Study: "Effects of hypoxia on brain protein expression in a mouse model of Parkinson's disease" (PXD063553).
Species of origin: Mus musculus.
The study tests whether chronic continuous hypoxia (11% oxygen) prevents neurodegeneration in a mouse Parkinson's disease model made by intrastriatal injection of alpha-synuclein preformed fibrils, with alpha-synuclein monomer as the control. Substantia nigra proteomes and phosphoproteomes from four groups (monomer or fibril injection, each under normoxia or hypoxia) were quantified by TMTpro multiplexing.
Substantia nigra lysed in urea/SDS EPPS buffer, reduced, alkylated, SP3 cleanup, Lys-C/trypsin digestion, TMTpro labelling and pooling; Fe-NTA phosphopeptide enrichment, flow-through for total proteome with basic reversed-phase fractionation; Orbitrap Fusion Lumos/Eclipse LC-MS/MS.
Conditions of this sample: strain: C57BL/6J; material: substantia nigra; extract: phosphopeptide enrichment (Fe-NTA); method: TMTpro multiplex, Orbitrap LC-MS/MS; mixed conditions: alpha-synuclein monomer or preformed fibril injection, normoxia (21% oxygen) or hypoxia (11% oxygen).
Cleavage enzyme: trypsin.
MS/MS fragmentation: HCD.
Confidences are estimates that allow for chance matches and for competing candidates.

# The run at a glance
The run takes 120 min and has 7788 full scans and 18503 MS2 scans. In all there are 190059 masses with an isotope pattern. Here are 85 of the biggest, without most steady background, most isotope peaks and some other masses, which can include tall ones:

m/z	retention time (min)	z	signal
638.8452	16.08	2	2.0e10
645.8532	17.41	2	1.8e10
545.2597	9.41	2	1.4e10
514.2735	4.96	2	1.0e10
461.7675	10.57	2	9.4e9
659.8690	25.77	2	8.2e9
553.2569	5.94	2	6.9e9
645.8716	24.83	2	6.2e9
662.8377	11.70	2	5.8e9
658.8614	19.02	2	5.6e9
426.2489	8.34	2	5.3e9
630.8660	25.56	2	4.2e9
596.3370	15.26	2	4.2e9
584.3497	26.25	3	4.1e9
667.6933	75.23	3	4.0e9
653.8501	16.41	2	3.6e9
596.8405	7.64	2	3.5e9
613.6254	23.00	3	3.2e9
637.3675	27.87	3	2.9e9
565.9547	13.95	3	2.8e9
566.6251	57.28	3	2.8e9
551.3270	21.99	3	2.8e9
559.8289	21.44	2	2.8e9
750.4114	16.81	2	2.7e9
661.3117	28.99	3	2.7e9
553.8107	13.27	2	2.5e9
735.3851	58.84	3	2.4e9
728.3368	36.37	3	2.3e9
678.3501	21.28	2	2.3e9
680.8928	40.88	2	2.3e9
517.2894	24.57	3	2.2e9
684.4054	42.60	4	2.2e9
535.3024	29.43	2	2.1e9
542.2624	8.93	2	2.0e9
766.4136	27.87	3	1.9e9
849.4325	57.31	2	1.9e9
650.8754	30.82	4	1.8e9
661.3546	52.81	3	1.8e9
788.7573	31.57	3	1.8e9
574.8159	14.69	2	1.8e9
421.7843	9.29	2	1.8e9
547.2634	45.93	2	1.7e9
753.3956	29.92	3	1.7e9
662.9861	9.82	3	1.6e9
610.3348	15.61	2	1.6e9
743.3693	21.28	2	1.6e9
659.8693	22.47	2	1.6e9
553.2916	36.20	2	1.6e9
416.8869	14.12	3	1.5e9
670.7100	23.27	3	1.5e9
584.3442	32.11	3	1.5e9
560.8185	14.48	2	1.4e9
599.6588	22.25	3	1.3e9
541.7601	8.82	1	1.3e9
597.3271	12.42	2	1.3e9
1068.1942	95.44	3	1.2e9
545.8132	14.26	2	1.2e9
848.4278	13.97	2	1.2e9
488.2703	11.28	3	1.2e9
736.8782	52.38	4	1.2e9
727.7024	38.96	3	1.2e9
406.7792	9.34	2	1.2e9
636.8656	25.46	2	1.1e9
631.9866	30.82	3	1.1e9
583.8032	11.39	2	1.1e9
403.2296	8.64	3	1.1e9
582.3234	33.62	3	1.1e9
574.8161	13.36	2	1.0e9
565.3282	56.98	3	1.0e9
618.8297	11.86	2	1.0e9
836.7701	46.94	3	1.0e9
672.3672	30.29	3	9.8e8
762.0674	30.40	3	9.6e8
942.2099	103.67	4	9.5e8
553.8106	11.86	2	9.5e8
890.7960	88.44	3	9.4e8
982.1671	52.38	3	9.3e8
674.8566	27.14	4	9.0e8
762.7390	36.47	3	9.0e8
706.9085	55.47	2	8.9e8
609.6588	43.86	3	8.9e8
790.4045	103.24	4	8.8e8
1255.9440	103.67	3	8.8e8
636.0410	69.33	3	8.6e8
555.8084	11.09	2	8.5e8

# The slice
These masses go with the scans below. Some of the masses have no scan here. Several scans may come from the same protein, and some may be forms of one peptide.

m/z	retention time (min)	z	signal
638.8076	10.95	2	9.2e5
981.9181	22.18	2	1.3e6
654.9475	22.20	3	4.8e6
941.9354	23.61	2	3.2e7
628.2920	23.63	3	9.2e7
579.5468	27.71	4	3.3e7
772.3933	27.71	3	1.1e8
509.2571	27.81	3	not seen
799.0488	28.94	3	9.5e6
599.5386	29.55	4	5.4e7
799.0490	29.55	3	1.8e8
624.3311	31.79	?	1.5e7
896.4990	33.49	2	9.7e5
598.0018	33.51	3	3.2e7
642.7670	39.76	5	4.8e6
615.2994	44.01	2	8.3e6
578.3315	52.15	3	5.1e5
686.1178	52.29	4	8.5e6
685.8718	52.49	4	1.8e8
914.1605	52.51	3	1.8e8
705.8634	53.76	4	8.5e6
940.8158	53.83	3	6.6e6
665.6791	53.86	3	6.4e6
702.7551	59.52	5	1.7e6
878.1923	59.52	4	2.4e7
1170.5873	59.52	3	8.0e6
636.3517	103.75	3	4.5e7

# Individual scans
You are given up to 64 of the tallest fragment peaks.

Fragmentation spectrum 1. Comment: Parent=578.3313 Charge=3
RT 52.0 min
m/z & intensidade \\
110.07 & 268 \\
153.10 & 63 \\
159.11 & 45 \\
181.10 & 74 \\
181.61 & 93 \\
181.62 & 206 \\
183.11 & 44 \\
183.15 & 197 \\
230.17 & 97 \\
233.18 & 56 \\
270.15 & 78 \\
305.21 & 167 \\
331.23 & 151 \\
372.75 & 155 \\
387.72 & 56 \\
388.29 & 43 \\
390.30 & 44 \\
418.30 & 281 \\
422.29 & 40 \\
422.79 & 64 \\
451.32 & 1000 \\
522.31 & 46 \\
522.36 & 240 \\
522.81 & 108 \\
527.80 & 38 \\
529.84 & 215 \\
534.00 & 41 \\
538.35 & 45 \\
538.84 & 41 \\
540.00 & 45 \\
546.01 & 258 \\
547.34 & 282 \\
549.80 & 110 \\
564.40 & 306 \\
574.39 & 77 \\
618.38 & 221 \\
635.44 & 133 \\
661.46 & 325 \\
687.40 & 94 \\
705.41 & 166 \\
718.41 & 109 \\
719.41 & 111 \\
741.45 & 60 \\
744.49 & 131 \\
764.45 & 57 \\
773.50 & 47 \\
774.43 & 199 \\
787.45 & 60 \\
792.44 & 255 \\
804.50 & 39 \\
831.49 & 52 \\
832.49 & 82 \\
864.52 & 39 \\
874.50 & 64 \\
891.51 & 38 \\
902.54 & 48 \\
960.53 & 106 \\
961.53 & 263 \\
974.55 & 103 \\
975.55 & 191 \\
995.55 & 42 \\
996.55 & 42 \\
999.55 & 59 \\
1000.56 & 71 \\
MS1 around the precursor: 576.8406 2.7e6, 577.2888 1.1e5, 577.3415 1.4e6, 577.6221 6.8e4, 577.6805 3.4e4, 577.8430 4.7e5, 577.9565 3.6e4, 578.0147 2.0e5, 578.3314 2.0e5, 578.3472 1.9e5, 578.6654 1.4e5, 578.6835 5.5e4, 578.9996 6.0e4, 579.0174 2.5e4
Labelled peaks:
451.32: y1+ +K(+304.21)
564.40: y2+ +I
661.46: y3+ +P
331.23: y3++
418.30: b1+ +(+304.21)-I
547.34: b2+ +E
618.38: b3+ +A
705.41: b4+ +S
792.44: b5+ +S
891.51: b6+ +V
744.49: y4-H3PO4+
372.75: y4-H3PO4++
422.29: y5-H3PO4++
687.40: b4-H2O+
774.43: b5-H2O+
974.55: b7-H3PO4+
390.30: a1+
764.45: a5+
305.21: tag ion
Potential peptides: {"(+304.21)-IEASSVT(+79.97)PIK(+304.21)": "99%"}
Protein: Rab effector MyRIP (Myrip, Q8K3I4)

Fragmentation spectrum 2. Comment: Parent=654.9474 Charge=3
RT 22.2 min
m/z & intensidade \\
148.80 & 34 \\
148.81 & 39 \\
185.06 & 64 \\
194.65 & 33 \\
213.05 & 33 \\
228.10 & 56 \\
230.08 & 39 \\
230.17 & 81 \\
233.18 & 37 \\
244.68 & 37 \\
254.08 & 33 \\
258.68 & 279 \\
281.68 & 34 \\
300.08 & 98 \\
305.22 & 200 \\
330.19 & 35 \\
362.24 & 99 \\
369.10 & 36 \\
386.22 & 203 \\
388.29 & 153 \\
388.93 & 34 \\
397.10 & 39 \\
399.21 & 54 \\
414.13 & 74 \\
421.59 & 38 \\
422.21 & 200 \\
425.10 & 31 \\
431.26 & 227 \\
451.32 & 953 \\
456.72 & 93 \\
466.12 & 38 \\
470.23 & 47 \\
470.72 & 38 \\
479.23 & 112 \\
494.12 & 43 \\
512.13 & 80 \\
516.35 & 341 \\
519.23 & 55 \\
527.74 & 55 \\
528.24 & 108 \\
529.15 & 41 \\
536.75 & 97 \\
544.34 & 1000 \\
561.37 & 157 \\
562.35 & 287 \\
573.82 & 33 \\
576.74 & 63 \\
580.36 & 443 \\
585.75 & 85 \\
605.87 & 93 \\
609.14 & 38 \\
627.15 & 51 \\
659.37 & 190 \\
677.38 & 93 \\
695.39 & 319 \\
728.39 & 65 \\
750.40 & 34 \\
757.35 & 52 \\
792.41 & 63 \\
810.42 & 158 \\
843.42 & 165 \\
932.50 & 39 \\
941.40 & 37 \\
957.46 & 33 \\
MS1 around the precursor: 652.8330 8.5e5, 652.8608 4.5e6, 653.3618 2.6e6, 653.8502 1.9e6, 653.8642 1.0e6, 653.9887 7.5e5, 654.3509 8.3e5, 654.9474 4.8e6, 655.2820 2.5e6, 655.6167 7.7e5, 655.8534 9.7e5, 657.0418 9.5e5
Labelled peaks:
451.32: y1+ +K(+304.21)
580.36: y2+ +E
695.39: y3+ +D
810.42: y4+ +D
362.24: b1+ +(+304.21)-G
757.35: b4+ +S(+79.97)LD
562.35: y2-H2O+
281.68: y2-H2O++
677.38: y3-H2O+
792.41: y4-H2O+
431.26: b2-H3PO4+
544.34: b3-H3PO4+
659.37: b4-H3PO4+
941.40: b6-H3PO4+
230.08: int DN
305.22: tag ion
Potential peptides: {"(+304.21)-GS(+79.97)LDS(+79.97)DNDDEK(+304.21)": "99%"}
Protein: Anion exchange protein (Slc4a4, E9Q8N8)

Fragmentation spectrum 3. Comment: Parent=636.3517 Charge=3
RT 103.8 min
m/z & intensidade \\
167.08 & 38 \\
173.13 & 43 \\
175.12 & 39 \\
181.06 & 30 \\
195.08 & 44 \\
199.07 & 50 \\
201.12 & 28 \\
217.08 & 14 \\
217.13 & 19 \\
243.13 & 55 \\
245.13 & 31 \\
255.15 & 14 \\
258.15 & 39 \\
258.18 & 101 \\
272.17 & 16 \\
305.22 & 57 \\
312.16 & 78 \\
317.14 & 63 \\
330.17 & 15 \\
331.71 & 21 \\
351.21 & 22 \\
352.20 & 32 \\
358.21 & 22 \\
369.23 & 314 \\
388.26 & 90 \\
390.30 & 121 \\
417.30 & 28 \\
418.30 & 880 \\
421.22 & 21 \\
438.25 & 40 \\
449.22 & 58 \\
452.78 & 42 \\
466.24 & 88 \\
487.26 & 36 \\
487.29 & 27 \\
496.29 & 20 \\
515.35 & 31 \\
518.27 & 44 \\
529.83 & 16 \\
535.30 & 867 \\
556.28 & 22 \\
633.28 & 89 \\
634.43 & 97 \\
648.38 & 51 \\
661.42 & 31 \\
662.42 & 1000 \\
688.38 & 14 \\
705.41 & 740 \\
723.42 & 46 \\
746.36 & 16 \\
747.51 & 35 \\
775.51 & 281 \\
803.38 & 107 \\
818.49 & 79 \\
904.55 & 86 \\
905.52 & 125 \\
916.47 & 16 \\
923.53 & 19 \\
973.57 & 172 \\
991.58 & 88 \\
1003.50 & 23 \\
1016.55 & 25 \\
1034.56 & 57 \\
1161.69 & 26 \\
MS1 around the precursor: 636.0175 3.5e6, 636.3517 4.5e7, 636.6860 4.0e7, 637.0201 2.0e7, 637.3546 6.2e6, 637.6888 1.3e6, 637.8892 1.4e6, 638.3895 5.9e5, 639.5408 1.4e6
Labelled peaks:
175.12: y1+ +R
272.17: y2+ +P
369.23: y3+ +P
633.28: y5+ +PS(+79.97)
317.14: y5++
746.36: y6+ +L
803.38: y7+ +G
916.47: y8+ +L
1003.50: y9+ +S
418.30: b1+ +(+304.21)-I
515.35: b2+ +P
662.42: b3+ +F
775.51: b4+ +L
904.55: b5+ +E
991.58: b6+ +S
1161.69: b8+ +LG
255.15: y2-NH3+
351.21: y3-H2O+
352.20: y3-NH3+
438.25: y4-H3PO4+
535.30: y5-H3PO4+
648.38: y6-H3PO4+
705.41: y7-H3PO4+
818.49: y8-H3PO4+
905.52: y9-H3PO4+
1034.56: y10-H3PO4+
973.57: b6-H2O+
390.30: a1+
634.43: a3+
747.51: a4+
173.13: int SL-CO
199.07: int ES-H2O
201.12: int SL
217.08: int ES
217.13: int PF-CO
243.13: int LE
245.13: int PF
258.15: int SLG
312.16: int LES-H2O
330.17: int LES
358.21: int PFL
487.26: int PFLE
305.22: tag ion
Potential peptides: {"(+304.21)-IPFLESLGLPS(+79.97)PPR": "99%"}
Protein: Anion exchange protein (Slc4a4, E9Q8N8)

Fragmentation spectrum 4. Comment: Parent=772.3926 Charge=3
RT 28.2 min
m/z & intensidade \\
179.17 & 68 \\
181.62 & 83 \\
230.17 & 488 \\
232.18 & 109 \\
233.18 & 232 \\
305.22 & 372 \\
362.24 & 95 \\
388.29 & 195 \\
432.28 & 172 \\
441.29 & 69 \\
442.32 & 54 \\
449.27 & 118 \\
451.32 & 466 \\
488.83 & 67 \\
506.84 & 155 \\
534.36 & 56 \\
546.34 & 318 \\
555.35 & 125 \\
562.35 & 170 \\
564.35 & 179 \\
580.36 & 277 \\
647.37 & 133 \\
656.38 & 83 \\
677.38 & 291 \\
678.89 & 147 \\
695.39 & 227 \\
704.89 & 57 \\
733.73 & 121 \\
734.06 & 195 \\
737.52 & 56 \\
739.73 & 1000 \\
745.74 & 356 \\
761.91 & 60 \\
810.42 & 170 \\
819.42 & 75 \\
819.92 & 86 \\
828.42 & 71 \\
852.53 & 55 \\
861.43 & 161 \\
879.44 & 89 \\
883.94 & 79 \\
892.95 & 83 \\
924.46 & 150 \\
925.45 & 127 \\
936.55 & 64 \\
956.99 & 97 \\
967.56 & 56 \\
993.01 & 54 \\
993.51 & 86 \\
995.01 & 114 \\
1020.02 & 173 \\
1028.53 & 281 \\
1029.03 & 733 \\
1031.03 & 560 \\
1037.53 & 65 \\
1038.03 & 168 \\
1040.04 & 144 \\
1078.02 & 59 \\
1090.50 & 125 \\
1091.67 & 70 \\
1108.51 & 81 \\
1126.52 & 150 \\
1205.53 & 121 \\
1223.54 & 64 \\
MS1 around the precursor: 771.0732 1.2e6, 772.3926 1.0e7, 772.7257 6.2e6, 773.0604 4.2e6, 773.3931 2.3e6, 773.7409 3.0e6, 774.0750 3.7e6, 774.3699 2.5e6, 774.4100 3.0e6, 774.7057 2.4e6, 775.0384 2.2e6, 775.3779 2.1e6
Against scan 2, the neutral mass is about 352.34 Da heavier. Recurring here: that scan's y1+, y2+, y3+ and y4+.
Labelled peaks:
451.32: y1+ +K(+304.21)
580.36: y2+ +E
695.39: y3+ +D
810.42: y4+ +D
924.46: y5+ +N
1126.52: y7+ +SD
737.52: b1+ +(+304.21)-K(+304.21)
562.35: y2-H2O+
677.38: y3-H2O+
1108.51: y7-H2O+
1223.54: y8-H2O+
432.28: b3-H3PO4++
488.83: b4-H3PO4++
1091.67: b5-H3PO4+
546.34: b5-H3PO4++
647.37: b7-H3PO4++
761.91: b9-H3PO4++
819.42: b10-H3PO4++
883.94: b11-H3PO4++
739.73: precursor-H3PO4+++
305.22: tag ion
819.92: b10-H3PO4++ 13C
Potential peptides: {"(+304.21)-K(+304.21)GS(+79.97)LDSDNDDEK(+304.21)": "98%"}
Protein: Anion exchange protein (Slc4a4, E9Q8N8)

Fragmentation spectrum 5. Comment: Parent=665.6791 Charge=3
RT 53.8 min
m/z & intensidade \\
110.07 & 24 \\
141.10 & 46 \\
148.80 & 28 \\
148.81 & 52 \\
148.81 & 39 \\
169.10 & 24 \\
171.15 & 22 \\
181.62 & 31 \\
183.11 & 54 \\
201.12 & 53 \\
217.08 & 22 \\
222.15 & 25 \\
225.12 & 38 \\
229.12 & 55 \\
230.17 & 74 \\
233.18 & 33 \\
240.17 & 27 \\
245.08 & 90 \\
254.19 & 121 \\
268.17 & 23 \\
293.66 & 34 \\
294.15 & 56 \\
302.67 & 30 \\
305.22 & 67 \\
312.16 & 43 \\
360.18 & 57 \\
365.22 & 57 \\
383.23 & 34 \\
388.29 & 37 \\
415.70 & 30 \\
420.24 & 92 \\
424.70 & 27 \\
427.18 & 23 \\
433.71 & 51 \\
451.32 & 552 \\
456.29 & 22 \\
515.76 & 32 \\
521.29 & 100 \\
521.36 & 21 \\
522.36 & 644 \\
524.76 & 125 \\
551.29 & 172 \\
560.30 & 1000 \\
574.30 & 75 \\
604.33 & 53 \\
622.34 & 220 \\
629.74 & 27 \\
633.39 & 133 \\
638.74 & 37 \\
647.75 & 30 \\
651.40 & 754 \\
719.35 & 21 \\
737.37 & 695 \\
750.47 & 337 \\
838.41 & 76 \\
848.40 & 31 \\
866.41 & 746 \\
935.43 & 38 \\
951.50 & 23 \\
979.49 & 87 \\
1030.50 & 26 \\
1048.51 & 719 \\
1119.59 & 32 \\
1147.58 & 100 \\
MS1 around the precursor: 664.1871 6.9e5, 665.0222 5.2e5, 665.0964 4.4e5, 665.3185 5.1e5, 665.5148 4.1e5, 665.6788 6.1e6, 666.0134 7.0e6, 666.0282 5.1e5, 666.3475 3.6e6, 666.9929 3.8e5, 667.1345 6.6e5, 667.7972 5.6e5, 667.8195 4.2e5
Labelled peaks:
451.32: y1+ +K(+304.21)
522.36: y2+ +A
651.40: y3+ +E
750.47: y4+ +V
420.24: b1+ +(+304.21)-D
521.29: b2+ +T
622.34: b3+ +T
737.37: b4+ +D
866.41: b5+ +E
979.49: b6+ +L
633.39: y3-H2O+
604.33: b3-H2O+
719.35: b4-H2O+
848.40: b5-H2O+
1048.51: b7-H3PO4+
1147.58: b8-H3PO4+
838.41: a5+
951.50: a6+
201.12: int VE-CO
217.08: int TD
229.12: int VE
245.08: int DE
305.22: tag ion
Potential peptides: {"(+304.21)-DTTDELS(+79.97)VVEAK(+304.21)": "99%"}
Protein: Gap junction gamma-3 protein (Gjc3, Q921C1)

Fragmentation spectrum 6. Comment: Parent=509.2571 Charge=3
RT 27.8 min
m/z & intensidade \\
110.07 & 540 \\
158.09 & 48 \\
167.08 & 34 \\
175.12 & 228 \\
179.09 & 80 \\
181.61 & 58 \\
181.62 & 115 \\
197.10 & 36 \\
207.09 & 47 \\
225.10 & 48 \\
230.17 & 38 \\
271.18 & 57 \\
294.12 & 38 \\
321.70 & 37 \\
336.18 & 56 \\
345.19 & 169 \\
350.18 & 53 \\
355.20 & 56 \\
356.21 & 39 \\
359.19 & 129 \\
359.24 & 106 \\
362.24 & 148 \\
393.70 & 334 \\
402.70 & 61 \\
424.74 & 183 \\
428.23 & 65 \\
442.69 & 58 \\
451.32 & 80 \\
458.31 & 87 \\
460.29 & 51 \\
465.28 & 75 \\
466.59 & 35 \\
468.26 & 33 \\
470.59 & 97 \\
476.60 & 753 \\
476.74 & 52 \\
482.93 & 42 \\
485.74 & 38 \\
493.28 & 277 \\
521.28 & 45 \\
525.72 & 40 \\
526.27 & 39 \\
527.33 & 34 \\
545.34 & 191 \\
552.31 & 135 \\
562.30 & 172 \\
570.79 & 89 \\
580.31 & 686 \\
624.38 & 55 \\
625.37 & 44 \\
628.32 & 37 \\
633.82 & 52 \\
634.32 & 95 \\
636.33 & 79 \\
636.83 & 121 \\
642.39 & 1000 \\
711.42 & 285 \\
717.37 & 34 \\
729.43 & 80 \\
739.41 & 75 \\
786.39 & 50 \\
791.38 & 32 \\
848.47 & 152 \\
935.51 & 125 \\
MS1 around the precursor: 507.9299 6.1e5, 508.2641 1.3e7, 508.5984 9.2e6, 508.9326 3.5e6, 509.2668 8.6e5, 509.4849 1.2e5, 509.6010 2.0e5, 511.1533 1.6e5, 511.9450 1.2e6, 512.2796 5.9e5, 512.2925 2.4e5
Labelled peaks:
175.12: y1+ +R
359.24: y3+ +AL
458.31: y4+ +V
545.34: y5+ +S
642.39: y6+ +P
321.70: y6++
362.24: b1+ +(+304.21)-G
493.28: b2+ +M
580.31: b3+ +S
717.37: b4+ +H
359.19: b4++
442.69: b5++ +S(+79.97)
158.09: y1-NH3+
271.18: y2-NH3+
527.33: y5-H2O+
624.38: y6-H2O+
625.37: y6-NH3+
711.42: y7-H3PO4+
791.38: y7-H2O+
356.21: y7-H3PO4++
848.47: y8-H3PO4+
424.74: y8-H3PO4++
935.51: y9-H3PO4+
468.26: y9-H3PO4++
562.30: b3-H2O+
350.18: b4-H2O++
786.39: b5-H3PO4+
393.70: b5-H3PO4++
485.74: b7-H3PO4++
525.72: b7-H2O++
570.79: b9-H3PO4++
465.28: a2+
552.31: a3+
476.60: precursor-H3PO4+++
197.10: int SH-CO
207.09: int SH-H2O
225.10: int SH
355.20: int PSVA
110.07: immonium H
Potential peptides: {"(+304.21)-GMSHS(+79.97)PSVALR": "99%"}
Protein: Prospero homeobox protein 1 (Prox1, P48437)

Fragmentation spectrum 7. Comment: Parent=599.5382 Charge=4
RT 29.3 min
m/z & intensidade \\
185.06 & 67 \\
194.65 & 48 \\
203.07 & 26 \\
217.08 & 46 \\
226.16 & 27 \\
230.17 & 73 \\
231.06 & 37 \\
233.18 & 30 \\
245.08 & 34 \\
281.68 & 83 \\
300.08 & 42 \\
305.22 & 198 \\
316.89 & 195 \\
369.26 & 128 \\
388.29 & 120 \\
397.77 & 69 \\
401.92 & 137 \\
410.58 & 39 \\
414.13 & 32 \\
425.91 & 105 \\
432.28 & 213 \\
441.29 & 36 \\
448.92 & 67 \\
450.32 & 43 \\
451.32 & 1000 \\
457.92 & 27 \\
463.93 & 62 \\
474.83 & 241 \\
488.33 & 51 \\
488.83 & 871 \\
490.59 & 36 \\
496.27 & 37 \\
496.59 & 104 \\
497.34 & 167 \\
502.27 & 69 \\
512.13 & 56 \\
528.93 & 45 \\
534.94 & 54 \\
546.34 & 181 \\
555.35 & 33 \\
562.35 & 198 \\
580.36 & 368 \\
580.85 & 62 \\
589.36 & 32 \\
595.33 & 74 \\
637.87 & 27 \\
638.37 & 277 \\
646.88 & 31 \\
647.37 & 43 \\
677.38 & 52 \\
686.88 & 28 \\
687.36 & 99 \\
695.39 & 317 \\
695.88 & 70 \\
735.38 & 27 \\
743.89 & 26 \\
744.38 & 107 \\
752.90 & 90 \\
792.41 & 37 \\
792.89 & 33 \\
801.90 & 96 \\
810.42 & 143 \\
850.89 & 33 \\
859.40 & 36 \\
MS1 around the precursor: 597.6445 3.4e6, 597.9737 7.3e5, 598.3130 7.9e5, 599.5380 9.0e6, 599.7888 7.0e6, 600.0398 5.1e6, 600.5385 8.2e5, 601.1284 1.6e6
Against scan 4, this peptide measures about 79.97 Da heavier. Recurring here: that scan's y1+, y2+, y3+ and y4+.
Labelled peaks:
451.32: y1+ +K(+304.21)
226.16: y1++
580.36: y2+ +E
695.39: y3+ +D
810.42: y4+ +D
369.26: b1++ +(+304.21)-K(+304.21)
397.77: b2++ +G
595.33: b5++ +S(+79.97)LD
562.35: y2-H2O+
281.68: y2-H2O++
677.38: y3-H2O+
792.41: y4-H2O+
432.28: b3-H3PO4++
488.83: b4-H3PO4++
546.34: b5-H3PO4++
687.36: b7-H3PO4++
859.40: b10-H3PO4++
203.07: int DD-CO
217.08: int DE-CO
231.06: int DD
245.08: int DE
305.22: tag ion
Potential peptides: {"(+304.21)-K(+304.21)GS(+79.97)LDS(+79.97)DNDDEK(+304.21)": "99%"}
Protein: Anion exchange protein (Slc4a4, E9Q8N8)

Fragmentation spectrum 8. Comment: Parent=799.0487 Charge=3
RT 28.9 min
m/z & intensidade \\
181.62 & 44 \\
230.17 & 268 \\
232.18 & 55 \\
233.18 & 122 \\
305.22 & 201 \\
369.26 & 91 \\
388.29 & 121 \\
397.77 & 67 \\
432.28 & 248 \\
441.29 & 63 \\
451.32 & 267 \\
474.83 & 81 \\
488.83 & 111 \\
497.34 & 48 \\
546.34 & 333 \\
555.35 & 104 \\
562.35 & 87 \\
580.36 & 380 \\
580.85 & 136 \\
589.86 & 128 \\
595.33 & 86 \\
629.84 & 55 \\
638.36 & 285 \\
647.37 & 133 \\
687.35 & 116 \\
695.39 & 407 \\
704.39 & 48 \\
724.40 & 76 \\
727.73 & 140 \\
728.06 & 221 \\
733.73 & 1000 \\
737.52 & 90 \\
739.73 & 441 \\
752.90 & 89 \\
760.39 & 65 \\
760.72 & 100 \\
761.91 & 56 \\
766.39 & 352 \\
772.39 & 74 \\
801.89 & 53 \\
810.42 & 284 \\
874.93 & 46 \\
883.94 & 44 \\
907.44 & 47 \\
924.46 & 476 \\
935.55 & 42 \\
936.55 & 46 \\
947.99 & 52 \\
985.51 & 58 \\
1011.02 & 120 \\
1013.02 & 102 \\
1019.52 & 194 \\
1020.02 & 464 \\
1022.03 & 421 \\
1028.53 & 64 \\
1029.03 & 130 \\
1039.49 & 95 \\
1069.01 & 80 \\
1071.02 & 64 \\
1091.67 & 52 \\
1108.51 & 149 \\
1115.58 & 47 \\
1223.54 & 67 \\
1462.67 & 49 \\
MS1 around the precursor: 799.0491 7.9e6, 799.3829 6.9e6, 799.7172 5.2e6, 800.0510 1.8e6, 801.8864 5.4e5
Same neutral mass as scan 7, in a different charge state and at about the same time. Shared peaks include that scan's b1++, b2++, b5++, y1+, y2+, y3+ and y4+.
Labelled peaks:
451.32: y1+ +K(+304.21)
580.36: y2+ +E
695.39: y3+ +D
810.42: y4+ +D
924.46: y5+ +N
1039.49: y6+ +D
737.52: b1+ +(+304.21)-K(+304.21)
369.26: b1++
397.77: b2++ +G
595.33: b5++ +S(+79.97)LD
562.35: y2-H2O+
907.44: y5-NH3+
1108.51: y7-H3PO4+
1223.54: y8-H3PO4+
432.28: b3-H3PO4++
488.83: b4-H3PO4++
1091.67: b5-H3PO4+
546.34: b5-H3PO4++
629.84: b6-H3PO4++
687.35: b7-H3PO4++
801.89: b9-H3PO4++
766.39: precursor-H3PO4+++
305.22: tag ion
Potential peptides: {"(+304.21)-K(+304.21)GS(+79.97)LDS(+79.97)DNDDEK(+304.21)": "99%"}
Protein: Anion exchange protein (Slc4a4, E9Q8N8)

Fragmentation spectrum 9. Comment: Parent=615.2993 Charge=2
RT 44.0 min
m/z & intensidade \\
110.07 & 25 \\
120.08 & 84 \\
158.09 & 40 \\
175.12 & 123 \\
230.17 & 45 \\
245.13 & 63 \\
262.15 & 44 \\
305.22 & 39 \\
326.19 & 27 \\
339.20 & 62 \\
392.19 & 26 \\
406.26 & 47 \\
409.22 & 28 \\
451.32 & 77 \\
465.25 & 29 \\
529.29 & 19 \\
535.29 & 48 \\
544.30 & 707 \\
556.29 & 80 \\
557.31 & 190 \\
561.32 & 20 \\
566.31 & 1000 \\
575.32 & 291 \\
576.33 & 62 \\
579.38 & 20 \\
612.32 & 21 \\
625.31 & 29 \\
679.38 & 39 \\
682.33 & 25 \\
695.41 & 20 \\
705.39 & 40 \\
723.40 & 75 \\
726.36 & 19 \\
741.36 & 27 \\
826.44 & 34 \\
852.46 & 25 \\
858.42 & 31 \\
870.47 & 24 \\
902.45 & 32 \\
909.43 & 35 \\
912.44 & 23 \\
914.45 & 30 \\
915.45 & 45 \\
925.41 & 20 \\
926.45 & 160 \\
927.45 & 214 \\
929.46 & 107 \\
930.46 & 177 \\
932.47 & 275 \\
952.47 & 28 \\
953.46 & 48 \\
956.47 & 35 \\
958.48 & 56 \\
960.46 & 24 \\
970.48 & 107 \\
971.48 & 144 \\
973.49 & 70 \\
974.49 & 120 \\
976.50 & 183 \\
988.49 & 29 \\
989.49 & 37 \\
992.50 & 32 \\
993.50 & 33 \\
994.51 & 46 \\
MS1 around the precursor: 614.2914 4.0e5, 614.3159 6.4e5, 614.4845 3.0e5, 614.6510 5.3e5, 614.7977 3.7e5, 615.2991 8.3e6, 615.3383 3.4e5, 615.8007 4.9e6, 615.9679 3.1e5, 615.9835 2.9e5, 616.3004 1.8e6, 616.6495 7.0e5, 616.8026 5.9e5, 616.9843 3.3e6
Labelled peaks:
175.12: y1+ +R
262.15: y2+ +S
409.22: y3+ +F
556.29: y4+ +F
406.26: b1+ +(+304.21)-T
158.09: y1-NH3+
245.13: y2-NH3+
392.19: y3-NH3+
625.31: y5-H3PO4+
726.36: y6-H3PO4+
576.33: b3-H3PO4+
723.40: b4-H3PO4+
870.47: b5-H3PO4+
566.31: precursor-H3PO4++
120.08: immonium F
305.22: tag ion
Potential peptides: {"(+304.21)-TTS(+79.97)FFSR": "85%", "(+304.21)-TT(+79.97)SFFSR": "10%"}
These differ only in where the modification sits.
Protein: FERM domain-containing protein 8 (Frmd8, Q3UFK8)

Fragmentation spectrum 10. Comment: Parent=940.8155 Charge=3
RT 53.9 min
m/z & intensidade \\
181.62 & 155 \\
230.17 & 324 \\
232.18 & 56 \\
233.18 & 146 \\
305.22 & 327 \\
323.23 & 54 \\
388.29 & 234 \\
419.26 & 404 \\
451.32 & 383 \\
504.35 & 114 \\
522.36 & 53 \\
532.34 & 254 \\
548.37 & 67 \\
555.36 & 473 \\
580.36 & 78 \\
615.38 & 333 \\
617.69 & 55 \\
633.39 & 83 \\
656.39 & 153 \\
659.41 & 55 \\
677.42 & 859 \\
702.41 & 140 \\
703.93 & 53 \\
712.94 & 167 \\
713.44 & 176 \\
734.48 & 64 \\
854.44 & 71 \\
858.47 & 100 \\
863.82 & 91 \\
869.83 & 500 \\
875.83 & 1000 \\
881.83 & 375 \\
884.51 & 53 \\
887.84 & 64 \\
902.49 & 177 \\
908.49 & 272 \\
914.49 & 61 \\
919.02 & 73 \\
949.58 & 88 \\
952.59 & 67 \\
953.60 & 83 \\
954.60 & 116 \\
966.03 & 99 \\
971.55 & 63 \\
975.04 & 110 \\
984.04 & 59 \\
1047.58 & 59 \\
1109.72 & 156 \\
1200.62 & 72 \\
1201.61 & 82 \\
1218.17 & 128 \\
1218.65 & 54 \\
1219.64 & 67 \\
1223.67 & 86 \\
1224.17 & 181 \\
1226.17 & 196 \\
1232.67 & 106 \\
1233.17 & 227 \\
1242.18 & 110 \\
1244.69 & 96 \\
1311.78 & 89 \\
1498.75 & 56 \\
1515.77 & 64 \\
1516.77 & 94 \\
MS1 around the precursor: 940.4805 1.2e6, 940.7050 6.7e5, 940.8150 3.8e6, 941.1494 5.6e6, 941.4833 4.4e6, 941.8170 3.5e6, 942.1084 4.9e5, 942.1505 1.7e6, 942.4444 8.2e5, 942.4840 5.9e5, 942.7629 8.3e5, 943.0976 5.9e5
Labelled peaks:
451.32: y1+ +K(+304.21)
580.36: y2+ +E
677.42: y3+ +P
1109.72: y4+ +K(+304.21)
555.36: y4++
1311.78: y6+ +SD
656.39: y6++
712.94: y7++ +I
419.26: b1+ +(+304.21)-N
532.34: b2+ +L
633.39: b3+ +T
659.41: y3-H2O+
703.93: y7-H2O++
919.02: y11-NH3++
615.38: b3-H2O+
702.41: b4-H3PO4+
504.35: a2+
305.22: tag ion
713.44: y7++ 13C
Potential peptides: {"(+304.21)-NLTS(+79.97)S(+79.97)SLNDISDK(+304.21)PEK(+304.21)": "40%", "(+304.21)-NLTS(+79.97)SS(+79.97)LNDISDK(+304.21)PEK(+304.21)": "30%", "(+304.21)-NLTSS(+79.97)S(+79.97)LNDISDK(+304.21)PEK(+304.21)": "20%"}
These differ only in where the modification sits.
Protein: Anion exchange protein (Slc4a4, E9Q8N8)

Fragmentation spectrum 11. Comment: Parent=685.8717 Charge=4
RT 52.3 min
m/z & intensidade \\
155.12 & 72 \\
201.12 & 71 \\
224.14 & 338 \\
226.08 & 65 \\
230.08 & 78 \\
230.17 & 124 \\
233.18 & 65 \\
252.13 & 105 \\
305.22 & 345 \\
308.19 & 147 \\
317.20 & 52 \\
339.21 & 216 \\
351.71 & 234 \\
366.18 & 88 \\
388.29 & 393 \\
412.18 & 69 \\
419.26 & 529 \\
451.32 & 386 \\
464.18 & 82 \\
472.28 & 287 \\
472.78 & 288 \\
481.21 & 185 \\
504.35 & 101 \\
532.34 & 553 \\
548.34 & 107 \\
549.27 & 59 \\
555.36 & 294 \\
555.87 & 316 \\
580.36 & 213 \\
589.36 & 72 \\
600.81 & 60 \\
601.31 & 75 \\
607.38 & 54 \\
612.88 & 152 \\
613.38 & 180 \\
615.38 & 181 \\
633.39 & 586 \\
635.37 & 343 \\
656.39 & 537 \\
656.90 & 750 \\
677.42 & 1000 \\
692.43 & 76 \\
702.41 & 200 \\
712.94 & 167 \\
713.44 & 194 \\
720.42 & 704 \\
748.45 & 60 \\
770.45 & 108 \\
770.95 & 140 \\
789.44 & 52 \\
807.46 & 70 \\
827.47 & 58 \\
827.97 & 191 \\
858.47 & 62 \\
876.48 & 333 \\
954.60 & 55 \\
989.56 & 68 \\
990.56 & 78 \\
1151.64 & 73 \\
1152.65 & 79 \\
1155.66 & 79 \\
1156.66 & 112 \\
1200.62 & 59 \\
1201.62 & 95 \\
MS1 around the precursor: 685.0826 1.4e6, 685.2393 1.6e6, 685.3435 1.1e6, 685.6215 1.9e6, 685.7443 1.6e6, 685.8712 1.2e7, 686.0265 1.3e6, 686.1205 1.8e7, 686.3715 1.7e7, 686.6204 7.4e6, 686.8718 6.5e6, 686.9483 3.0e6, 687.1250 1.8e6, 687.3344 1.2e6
Labelled peaks:
451.32: y1+ +K(+304.21)
580.36: y2+ +E
677.42: y3+ +P
339.21: y3++
555.36: y4++ +K(+304.21)
612.88: y5++ +D
656.39: y6++ +S
712.94: y7++ +I
770.45: y8++ +D
827.47: y9++ +N
419.26: b1+ +(+304.21)-N
532.34: b2+ +L
633.39: b3+ +T
720.42: b4+ +S
807.46: b5+ +S
615.38: b3-H2O+
702.41: b4-H2O+
789.44: b5-H2O+
876.48: b6-H3PO4+
989.56: b7-H3PO4+
504.35: a2+
692.43: a4+
201.12: int IS
230.08: int ND
548.34: int DK(+304.21)
635.37: int SDK(+304.21)
748.45: int ISDK(+304.21)
305.22: tag ion
555.87: y4++ 13C
613.38: y5++ 13C
656.90: y6++ 13C
713.44: y7++ 13C
770.95: y8++ 13C
990.56: b7-H3PO4+ 13C
Potential peptides: {"(+304.21)-NLTSSS(+79.97)LNDISDK(+304.21)PEK(+304.21)": "90%"}
Protein: Anion exchange protein (Slc4a4, E9Q8N8)

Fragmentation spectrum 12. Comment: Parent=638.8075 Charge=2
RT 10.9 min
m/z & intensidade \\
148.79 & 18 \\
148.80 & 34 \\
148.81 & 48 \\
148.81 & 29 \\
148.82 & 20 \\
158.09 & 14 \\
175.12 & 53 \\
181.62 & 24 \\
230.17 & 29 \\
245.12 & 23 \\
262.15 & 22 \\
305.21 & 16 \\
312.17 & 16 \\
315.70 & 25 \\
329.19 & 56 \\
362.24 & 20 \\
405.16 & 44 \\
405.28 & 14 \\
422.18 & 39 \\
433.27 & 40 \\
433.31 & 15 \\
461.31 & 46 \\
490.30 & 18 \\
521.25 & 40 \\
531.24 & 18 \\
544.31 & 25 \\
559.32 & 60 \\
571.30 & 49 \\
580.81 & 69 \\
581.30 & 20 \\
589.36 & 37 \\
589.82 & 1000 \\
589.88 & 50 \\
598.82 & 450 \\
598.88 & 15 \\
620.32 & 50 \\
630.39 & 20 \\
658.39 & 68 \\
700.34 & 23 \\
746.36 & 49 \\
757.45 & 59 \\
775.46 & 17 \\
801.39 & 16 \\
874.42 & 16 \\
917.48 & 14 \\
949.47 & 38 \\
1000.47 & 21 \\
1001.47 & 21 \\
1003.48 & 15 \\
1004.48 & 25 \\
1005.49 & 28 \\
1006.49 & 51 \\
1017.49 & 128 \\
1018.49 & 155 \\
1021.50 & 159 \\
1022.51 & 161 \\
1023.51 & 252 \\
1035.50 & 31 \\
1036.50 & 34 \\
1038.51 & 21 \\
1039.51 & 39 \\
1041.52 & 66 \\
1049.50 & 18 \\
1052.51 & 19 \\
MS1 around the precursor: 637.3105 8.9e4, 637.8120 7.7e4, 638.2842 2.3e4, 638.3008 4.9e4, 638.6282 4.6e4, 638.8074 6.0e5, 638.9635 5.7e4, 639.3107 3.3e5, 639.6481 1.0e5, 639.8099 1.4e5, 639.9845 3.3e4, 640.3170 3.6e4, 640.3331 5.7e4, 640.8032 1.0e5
Labelled peaks:
175.12: y1+ +R
262.15: y2+ +S
422.18: y3+ +C(+57.02)
521.25: y4+ +V
620.32: y5+ +V
433.27: b1+ +(+304.21)-Q
490.30: b2+ +G
158.09: y1-NH3+
245.12: y2-NH3+
405.16: y3-NH3+
746.36: y7-H3PO4+
559.32: b3-H3PO4+
658.39: b4-H3PO4+
757.45: b5-H3PO4+
917.48: b6-H3PO4+
405.28: a1+
589.82: precursor-H3PO4++
305.21: tag ion
Potential peptides: {"(+304.21)-QGS(+79.97)VVC(+57.02)SR": "99%"}
Protein: FERM domain-containing protein 8 (Frmd8, Q3UFK8)

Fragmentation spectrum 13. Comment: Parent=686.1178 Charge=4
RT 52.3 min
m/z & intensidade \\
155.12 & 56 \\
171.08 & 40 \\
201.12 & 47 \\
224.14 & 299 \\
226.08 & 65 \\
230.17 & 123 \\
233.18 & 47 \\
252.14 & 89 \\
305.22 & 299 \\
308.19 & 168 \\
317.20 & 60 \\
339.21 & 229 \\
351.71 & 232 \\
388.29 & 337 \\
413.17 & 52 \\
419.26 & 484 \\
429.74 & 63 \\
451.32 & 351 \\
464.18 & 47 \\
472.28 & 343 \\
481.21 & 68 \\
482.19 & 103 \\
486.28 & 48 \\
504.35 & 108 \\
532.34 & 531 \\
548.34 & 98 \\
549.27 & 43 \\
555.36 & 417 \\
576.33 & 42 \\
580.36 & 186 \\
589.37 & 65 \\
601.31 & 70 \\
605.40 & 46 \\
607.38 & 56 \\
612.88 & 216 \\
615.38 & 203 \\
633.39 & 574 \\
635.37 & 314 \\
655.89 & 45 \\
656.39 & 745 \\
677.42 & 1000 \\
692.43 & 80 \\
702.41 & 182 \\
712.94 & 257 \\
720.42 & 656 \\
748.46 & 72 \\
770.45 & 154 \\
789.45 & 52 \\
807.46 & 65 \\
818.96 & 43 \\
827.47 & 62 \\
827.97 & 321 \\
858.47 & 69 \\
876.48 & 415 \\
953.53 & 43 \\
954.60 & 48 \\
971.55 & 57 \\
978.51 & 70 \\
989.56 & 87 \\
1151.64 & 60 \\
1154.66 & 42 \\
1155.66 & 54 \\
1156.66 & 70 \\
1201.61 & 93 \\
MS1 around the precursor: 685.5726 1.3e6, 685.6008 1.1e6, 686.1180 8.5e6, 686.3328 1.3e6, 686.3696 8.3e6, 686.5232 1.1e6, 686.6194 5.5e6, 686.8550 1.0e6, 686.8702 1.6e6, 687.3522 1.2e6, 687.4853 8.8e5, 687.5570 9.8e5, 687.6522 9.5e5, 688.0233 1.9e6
Against scan 11, the neutral mass is about 0.98 Da heavier. Shared peaks include scan 11's y2+, y3+, y3++, y4++, y5++, y6++, y7++ and y8++. Shifted by that mass, divided by the ion's charge: that scan's y9++ to 827.97.
Labelled peaks:
451.32: y1+ +K(+304.21)
580.36: y2+ +E
677.42: y3+ +P
339.21: y3++
555.36: y4++ +K(+304.21)
612.88: y5++ +D
656.39: y6++ +S
712.94: y7++ +I
770.45: y8++ +D
827.97: y9++ +N(+0.98)
419.26: b1+ +(+304.21)-N
532.34: b2+ +L
633.39: b3+ +T
720.42: b4+ +S
807.46: b5+ +S
818.96: y9-H2O++
615.38: b3-H2O+
702.41: b4-H2O+
789.45: b5-H2O+
876.48: b6-H3PO4+
989.56: b7-H3PO4+
504.35: a2+
605.40: a3+
692.43: a4+
201.12: int IS
548.34: int DK(+304.21)
635.37: int SDK(+304.21)
748.46: int ISDK(+304.21)
305.22: tag ion
Potential peptides: {"(+304.21)-NLTSSS(+79.97)LN(+0.98)DISDK(+304.21)PEK(+304.21)": "90%"}
Protein: Anion exchange protein (Slc4a4, E9Q8N8)

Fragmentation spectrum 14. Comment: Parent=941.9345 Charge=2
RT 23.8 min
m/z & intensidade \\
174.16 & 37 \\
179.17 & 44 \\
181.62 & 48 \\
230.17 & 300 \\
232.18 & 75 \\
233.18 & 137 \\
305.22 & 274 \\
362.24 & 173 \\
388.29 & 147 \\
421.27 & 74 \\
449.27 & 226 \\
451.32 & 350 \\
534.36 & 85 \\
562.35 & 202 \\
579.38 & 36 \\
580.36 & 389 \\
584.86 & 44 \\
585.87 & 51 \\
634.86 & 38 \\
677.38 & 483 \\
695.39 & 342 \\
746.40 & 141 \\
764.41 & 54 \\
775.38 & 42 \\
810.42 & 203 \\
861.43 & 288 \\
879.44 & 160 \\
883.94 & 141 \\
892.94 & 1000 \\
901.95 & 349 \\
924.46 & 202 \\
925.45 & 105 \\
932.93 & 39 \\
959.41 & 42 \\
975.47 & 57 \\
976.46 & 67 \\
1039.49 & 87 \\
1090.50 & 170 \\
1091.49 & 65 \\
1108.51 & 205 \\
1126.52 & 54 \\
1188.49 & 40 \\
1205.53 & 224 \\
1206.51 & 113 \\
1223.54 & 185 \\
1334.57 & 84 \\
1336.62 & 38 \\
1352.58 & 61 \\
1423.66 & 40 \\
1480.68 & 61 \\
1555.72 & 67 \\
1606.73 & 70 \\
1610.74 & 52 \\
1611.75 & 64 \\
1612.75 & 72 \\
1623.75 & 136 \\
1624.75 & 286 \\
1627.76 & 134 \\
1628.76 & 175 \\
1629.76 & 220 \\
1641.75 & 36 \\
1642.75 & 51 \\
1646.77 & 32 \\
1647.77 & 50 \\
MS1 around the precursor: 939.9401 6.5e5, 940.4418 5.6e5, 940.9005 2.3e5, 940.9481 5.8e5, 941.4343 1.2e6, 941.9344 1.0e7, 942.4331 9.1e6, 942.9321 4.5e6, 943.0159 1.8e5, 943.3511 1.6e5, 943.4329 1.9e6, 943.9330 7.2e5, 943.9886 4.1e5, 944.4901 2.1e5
Relative to scan 2, the neutral mass is about 79.97 Da lighter. Recurring here: that scan's b1+, y1+, y2+, y3+ and y4+. Shifted by that mass: scan 2's b4+ to 677.38.
Labelled peaks:
451.32: y1+ +K(+304.21)
580.36: y2+ +E
695.39: y3+ +D
810.42: y4+ +D
924.46: y5+ +N
1039.49: y6+ +D
362.24: b1+ +(+304.21)-G
449.27: b2+ +S
562.35: b3+ +L
677.38: b4+ +D
959.41: b6+ +S(+79.97)D
1188.49: b8+ +ND
1108.51: y7-H3PO4+
1223.54: y8-H3PO4+
1336.62: y9-H3PO4+
1423.66: y10-H3PO4+
746.40: b5-H3PO4+
861.43: b6-H3PO4+
975.47: b7-H3PO4+
1090.50: b8-H3PO4+
1205.53: b9-H3PO4+
1334.57: b10-H3PO4+
421.27: a2+
534.36: a3+
892.94: precursor-H3PO4++
932.93: precursor-H2O++
305.22: tag ion
Potential peptides: {"(+304.21)-GSLDS(+79.97)DNDDEK(+304.21)": "99%"}
Protein: Anion exchange protein (Slc4a4, E9Q8N8)

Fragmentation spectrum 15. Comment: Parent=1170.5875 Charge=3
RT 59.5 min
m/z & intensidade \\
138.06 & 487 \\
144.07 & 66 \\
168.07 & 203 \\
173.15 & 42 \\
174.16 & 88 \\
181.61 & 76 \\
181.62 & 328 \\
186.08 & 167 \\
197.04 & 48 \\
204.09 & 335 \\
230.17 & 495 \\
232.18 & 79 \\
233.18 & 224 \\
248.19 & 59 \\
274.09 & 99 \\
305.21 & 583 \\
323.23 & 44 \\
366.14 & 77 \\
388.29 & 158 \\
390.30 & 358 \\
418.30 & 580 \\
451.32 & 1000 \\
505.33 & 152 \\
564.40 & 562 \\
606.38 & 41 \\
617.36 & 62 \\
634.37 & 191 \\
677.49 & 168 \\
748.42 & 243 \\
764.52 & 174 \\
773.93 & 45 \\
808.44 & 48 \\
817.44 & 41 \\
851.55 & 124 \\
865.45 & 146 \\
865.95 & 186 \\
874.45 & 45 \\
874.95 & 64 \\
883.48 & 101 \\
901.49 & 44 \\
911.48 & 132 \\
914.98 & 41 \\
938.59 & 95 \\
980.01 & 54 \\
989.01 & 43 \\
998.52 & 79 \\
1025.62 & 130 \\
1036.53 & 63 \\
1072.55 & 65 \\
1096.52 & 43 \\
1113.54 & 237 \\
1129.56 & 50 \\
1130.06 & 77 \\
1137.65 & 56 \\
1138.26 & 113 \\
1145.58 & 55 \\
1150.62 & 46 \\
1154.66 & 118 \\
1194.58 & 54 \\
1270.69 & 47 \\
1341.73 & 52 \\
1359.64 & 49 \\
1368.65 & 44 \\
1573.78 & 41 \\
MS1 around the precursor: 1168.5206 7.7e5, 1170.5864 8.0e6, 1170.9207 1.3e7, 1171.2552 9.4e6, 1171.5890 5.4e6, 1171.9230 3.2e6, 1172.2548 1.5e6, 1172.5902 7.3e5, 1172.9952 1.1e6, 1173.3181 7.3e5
Labelled peaks:
451.32: y1+ +K(+304.21)
564.40: y2+ +L
677.49: y3+ +I
764.52: y4+ +S
851.55: y5+ +S
938.59: y6+ +S
1025.62: y7+ +S
1154.66: y8+ +E
418.30: b1+ +(+304.21)-I
505.33: b2+ +S
634.37: b3+ +E
748.42: b4+ +N
911.48: b5+ +Y
998.52: b6+ +S
1113.54: b7+ +D
1096.52: b7-NH3+
865.45: b10-H3PO4++
914.98: b11-H3PO4++
1036.53: b13-H3PO4++
1129.56: b15-H3PO4++
390.30: a1+
606.38: a3+
883.48: a5+
305.21: tag ion
865.95: b10-H3PO4++ 13C
1130.06: b15-H3PO4++ 13C
Potential peptides: {"(+304.21)-ISENYSDK(+304.21)S(+79.97)DVENADESSSSILK(+304.21)": "99%"}
Protein: Anion exchange protein (Slc4a4, E9Q8N8)

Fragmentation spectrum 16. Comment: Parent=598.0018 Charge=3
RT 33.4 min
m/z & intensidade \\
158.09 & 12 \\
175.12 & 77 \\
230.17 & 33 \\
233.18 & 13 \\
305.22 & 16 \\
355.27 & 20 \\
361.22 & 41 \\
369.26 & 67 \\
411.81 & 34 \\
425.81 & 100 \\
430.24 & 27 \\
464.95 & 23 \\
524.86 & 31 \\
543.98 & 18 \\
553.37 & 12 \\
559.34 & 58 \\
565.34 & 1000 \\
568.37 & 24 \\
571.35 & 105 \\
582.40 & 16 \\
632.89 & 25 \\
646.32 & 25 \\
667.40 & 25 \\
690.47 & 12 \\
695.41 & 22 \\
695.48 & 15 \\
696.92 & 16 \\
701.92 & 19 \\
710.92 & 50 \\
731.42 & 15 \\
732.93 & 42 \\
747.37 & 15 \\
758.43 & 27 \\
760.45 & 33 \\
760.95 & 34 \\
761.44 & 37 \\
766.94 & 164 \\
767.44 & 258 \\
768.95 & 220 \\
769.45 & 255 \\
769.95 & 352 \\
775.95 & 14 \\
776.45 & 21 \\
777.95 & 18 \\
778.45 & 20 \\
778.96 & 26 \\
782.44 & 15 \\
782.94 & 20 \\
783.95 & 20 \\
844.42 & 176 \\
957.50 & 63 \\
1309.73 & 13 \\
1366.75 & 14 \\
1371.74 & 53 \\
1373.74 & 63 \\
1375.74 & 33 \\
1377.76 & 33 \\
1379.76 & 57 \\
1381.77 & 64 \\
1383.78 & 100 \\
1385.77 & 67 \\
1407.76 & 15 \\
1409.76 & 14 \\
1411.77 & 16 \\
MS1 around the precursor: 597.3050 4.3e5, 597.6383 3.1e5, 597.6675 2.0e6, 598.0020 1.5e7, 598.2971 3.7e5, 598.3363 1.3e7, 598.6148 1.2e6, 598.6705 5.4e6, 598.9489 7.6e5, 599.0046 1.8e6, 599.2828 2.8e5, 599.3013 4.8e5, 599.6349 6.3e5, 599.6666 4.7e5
Labelled peaks:
175.12: y1+ +R
361.22: y3+ +SV
369.26: b1++ +(+304.21)-K(+304.21)
425.81: b2++ +L
524.86: b4++ +PT
568.37: b5++ +S
632.89: b6++ +E
158.09: y1-NH3+
430.24: y4-H3PO4+
646.32: y6-H3PO4+
747.37: y7-H3PO4+
844.42: y8-H3PO4+
957.50: y9-H3PO4+
667.40: b7-H3PO4++
710.92: b8-H3PO4++
565.34: precursor-H3PO4+++
305.22: tag ion
Potential peptides: {"(+304.21)-K(+304.21)LPTSES(+79.97)SVR": "98%"}
Protein: Gap junction gamma-3 protein (Gjc3, Q921C1)

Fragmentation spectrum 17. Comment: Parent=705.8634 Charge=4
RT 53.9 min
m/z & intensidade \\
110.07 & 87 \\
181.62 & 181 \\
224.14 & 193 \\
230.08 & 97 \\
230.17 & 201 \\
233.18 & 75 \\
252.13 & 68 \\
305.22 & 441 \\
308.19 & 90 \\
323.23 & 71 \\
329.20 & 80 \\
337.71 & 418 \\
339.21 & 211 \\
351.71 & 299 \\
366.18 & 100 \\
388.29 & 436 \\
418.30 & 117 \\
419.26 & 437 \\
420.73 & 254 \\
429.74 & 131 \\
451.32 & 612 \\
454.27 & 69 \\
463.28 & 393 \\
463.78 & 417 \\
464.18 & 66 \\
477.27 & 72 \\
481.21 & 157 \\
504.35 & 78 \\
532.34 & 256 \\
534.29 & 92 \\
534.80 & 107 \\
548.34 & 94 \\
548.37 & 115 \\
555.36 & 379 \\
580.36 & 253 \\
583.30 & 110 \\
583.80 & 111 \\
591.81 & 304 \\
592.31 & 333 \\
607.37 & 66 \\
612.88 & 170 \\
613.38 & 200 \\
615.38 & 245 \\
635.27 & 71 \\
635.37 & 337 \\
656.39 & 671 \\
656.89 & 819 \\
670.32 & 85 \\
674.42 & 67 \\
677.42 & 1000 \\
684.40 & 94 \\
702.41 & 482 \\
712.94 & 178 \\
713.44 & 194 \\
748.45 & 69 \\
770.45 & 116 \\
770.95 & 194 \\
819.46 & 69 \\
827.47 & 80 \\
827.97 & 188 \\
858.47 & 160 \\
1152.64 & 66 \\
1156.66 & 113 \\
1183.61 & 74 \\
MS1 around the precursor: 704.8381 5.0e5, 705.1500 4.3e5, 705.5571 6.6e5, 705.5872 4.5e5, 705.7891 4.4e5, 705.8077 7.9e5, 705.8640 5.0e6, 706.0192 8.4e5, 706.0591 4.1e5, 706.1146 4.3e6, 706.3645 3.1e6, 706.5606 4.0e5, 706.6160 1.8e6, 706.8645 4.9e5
Compared with scan 11, the neutral mass is about 79.97 Da heavier. Recurring here: scan 11's y3+, y3++, y4++, y5++, y6++, y7++, y8++ and y9++.
Labelled peaks:
451.32: y1+ +K(+304.21)
580.36: y2+ +E
677.42: y3+ +P
339.21: y3++
555.36: y4++ +K(+304.21)
612.88: y5++ +D
656.39: y6++ +S
712.94: y7++ +I
770.45: y8++ +D
827.47: y9++ +N
419.26: b1+ +(+304.21)-N
532.34: b2+ +L
615.38: b3-H3PO4+
702.41: b4-H3PO4+
504.35: a2+
635.37: int SDK(+304.21)
748.45: int ISDK(+304.21)
305.22: tag ion
613.38: y5++ 13C
656.89: y6++ 13C
713.44: y7++ 13C
770.95: y8++ 13C
Potential peptides: {"(+304.21)-NLT(+79.97)SSS(+79.97)LNDISDK(+304.21)PEK(+304.21)": "55%", "(+304.21)-NLT(+79.97)SS(+79.97)SLNDISDK(+304.21)PEK(+304.21)": "30%", "(+304.21)-NLTS(+79.97)SS(+79.97)LNDISDK(+304.21)PEK(+304.21)": "10%"}
These differ only in where the modification sits.
Protein: Anion exchange protein (Slc4a4, E9Q8N8)

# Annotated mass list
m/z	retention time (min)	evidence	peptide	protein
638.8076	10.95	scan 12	(+304.21)-QGS(+79.97)VVC(+57.02)SR	Frmd8
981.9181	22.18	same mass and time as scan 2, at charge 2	(+304.21)-GS(+79.97)LDS(+79.97)DNDDEK(+304.21)	Slc4a4
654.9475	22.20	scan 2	(+304.21)-GS(+79.97)LDS(+79.97)DNDDEK(+304.21)	Slc4a4
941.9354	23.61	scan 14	(+304.21)-GSLDS(+79.97)DNDDEK(+304.21)	Slc4a4
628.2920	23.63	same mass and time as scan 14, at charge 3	(+304.21)-GSLDS(+79.97)DNDDEK(+304.21)	Slc4a4
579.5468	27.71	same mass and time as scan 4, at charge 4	(+304.21)-K(+304.21)GS(+79.97)LDSDNDDEK(+304.21)	Slc4a4
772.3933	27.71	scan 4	(+304.21)-K(+304.21)GS(+79.97)LDSDNDDEK(+304.21)	Slc4a4
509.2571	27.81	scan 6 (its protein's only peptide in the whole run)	(+304.21)-GMSHS(+79.97)PSVALR	Prox1 (rests on one peptide)
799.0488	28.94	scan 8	(+304.21)-K(+304.21)GS(+79.97)LDS(+79.97)DNDDEK(+304.21)	Slc4a4
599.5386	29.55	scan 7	(+304.21)-K(+304.21)GS(+79.97)LDS(+79.97)DNDDEK(+304.21)	Slc4a4
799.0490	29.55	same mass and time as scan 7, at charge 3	(+304.21)-K(+304.21)GS(+79.97)LDS(+79.97)DNDDEK(+304.21)	Slc4a4
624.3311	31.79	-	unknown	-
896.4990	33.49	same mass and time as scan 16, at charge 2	(+304.21)-K(+304.21)LPTSES(+79.97)SVR	Gjc3
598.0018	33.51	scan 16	(+304.21)-K(+304.21)LPTSES(+79.97)SVR	Gjc3
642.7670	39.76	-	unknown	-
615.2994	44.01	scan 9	(+304.21)-TTS(+79.97)FFSR (site uncertain)	Frmd8
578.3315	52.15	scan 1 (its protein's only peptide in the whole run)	(+304.21)-IEASSVT(+79.97)PIK(+304.21)	Myrip (rests on one peptide)
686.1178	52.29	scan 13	(+304.21)-NLTSSS(+79.97)LN(+0.98)DISDK(+304.21)PEK(+304.21)	Slc4a4
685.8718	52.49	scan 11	(+304.21)-NLTSSS(+79.97)LNDISDK(+304.21)PEK(+304.21)	Slc4a4
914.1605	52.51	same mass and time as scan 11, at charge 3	(+304.21)-NLTSSS(+79.97)LNDISDK(+304.21)PEK(+304.21)	Slc4a4
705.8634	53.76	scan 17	(+304.21)-NLT(+79.97)SSS(+79.97)LNDISDK(+304.21)PEK(+304.21) (site uncertain)	Slc4a4
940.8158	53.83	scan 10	(+304.21)-NLTS(+79.97)S(+79.97)SLNDISDK(+304.21)PEK(+304.21) (site uncertain)	Slc4a4
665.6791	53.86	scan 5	(+304.21)-DTTDELS(+79.97)VVEAK(+304.21)	Gjc3
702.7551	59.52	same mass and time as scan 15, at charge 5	(+304.21)-ISENYSDK(+304.21)S(+79.97)DVENADESSSSILK(+304.21)	Slc4a4
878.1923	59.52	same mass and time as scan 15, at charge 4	(+304.21)-ISENYSDK(+304.21)S(+79.97)DVENADESSSSILK(+304.21)	Slc4a4
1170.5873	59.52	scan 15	(+304.21)-ISENYSDK(+304.21)S(+79.97)DVENADESSSSILK(+304.21)	Slc4a4
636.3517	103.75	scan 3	(+304.21)-IPFLESLGLPS(+79.97)PPR	Slc4a4

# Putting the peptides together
- Scans 2, 3, 4, 7, 8, 10, 11, 13, 14, 15 and 17: 5 peptides of Anion exchange protein (Slc4a4, E9Q8N8). These scans cover residues 60-82, 252-267, 1024-1035 and 1050-1063 of its 1094 residues.
- Scans 5 and 16: 2 peptides of Gap junction gamma-3 protein (Gjc3, Q921C1). These scans cover residues 243-252 and 255-266 of its 269 residues.
- Scans 9 and 12: 2 peptides of FERM domain-containing protein 8 (Frmd8, Q3UFK8). These scans cover residues 407-414 and 438-444 of its 466 residues.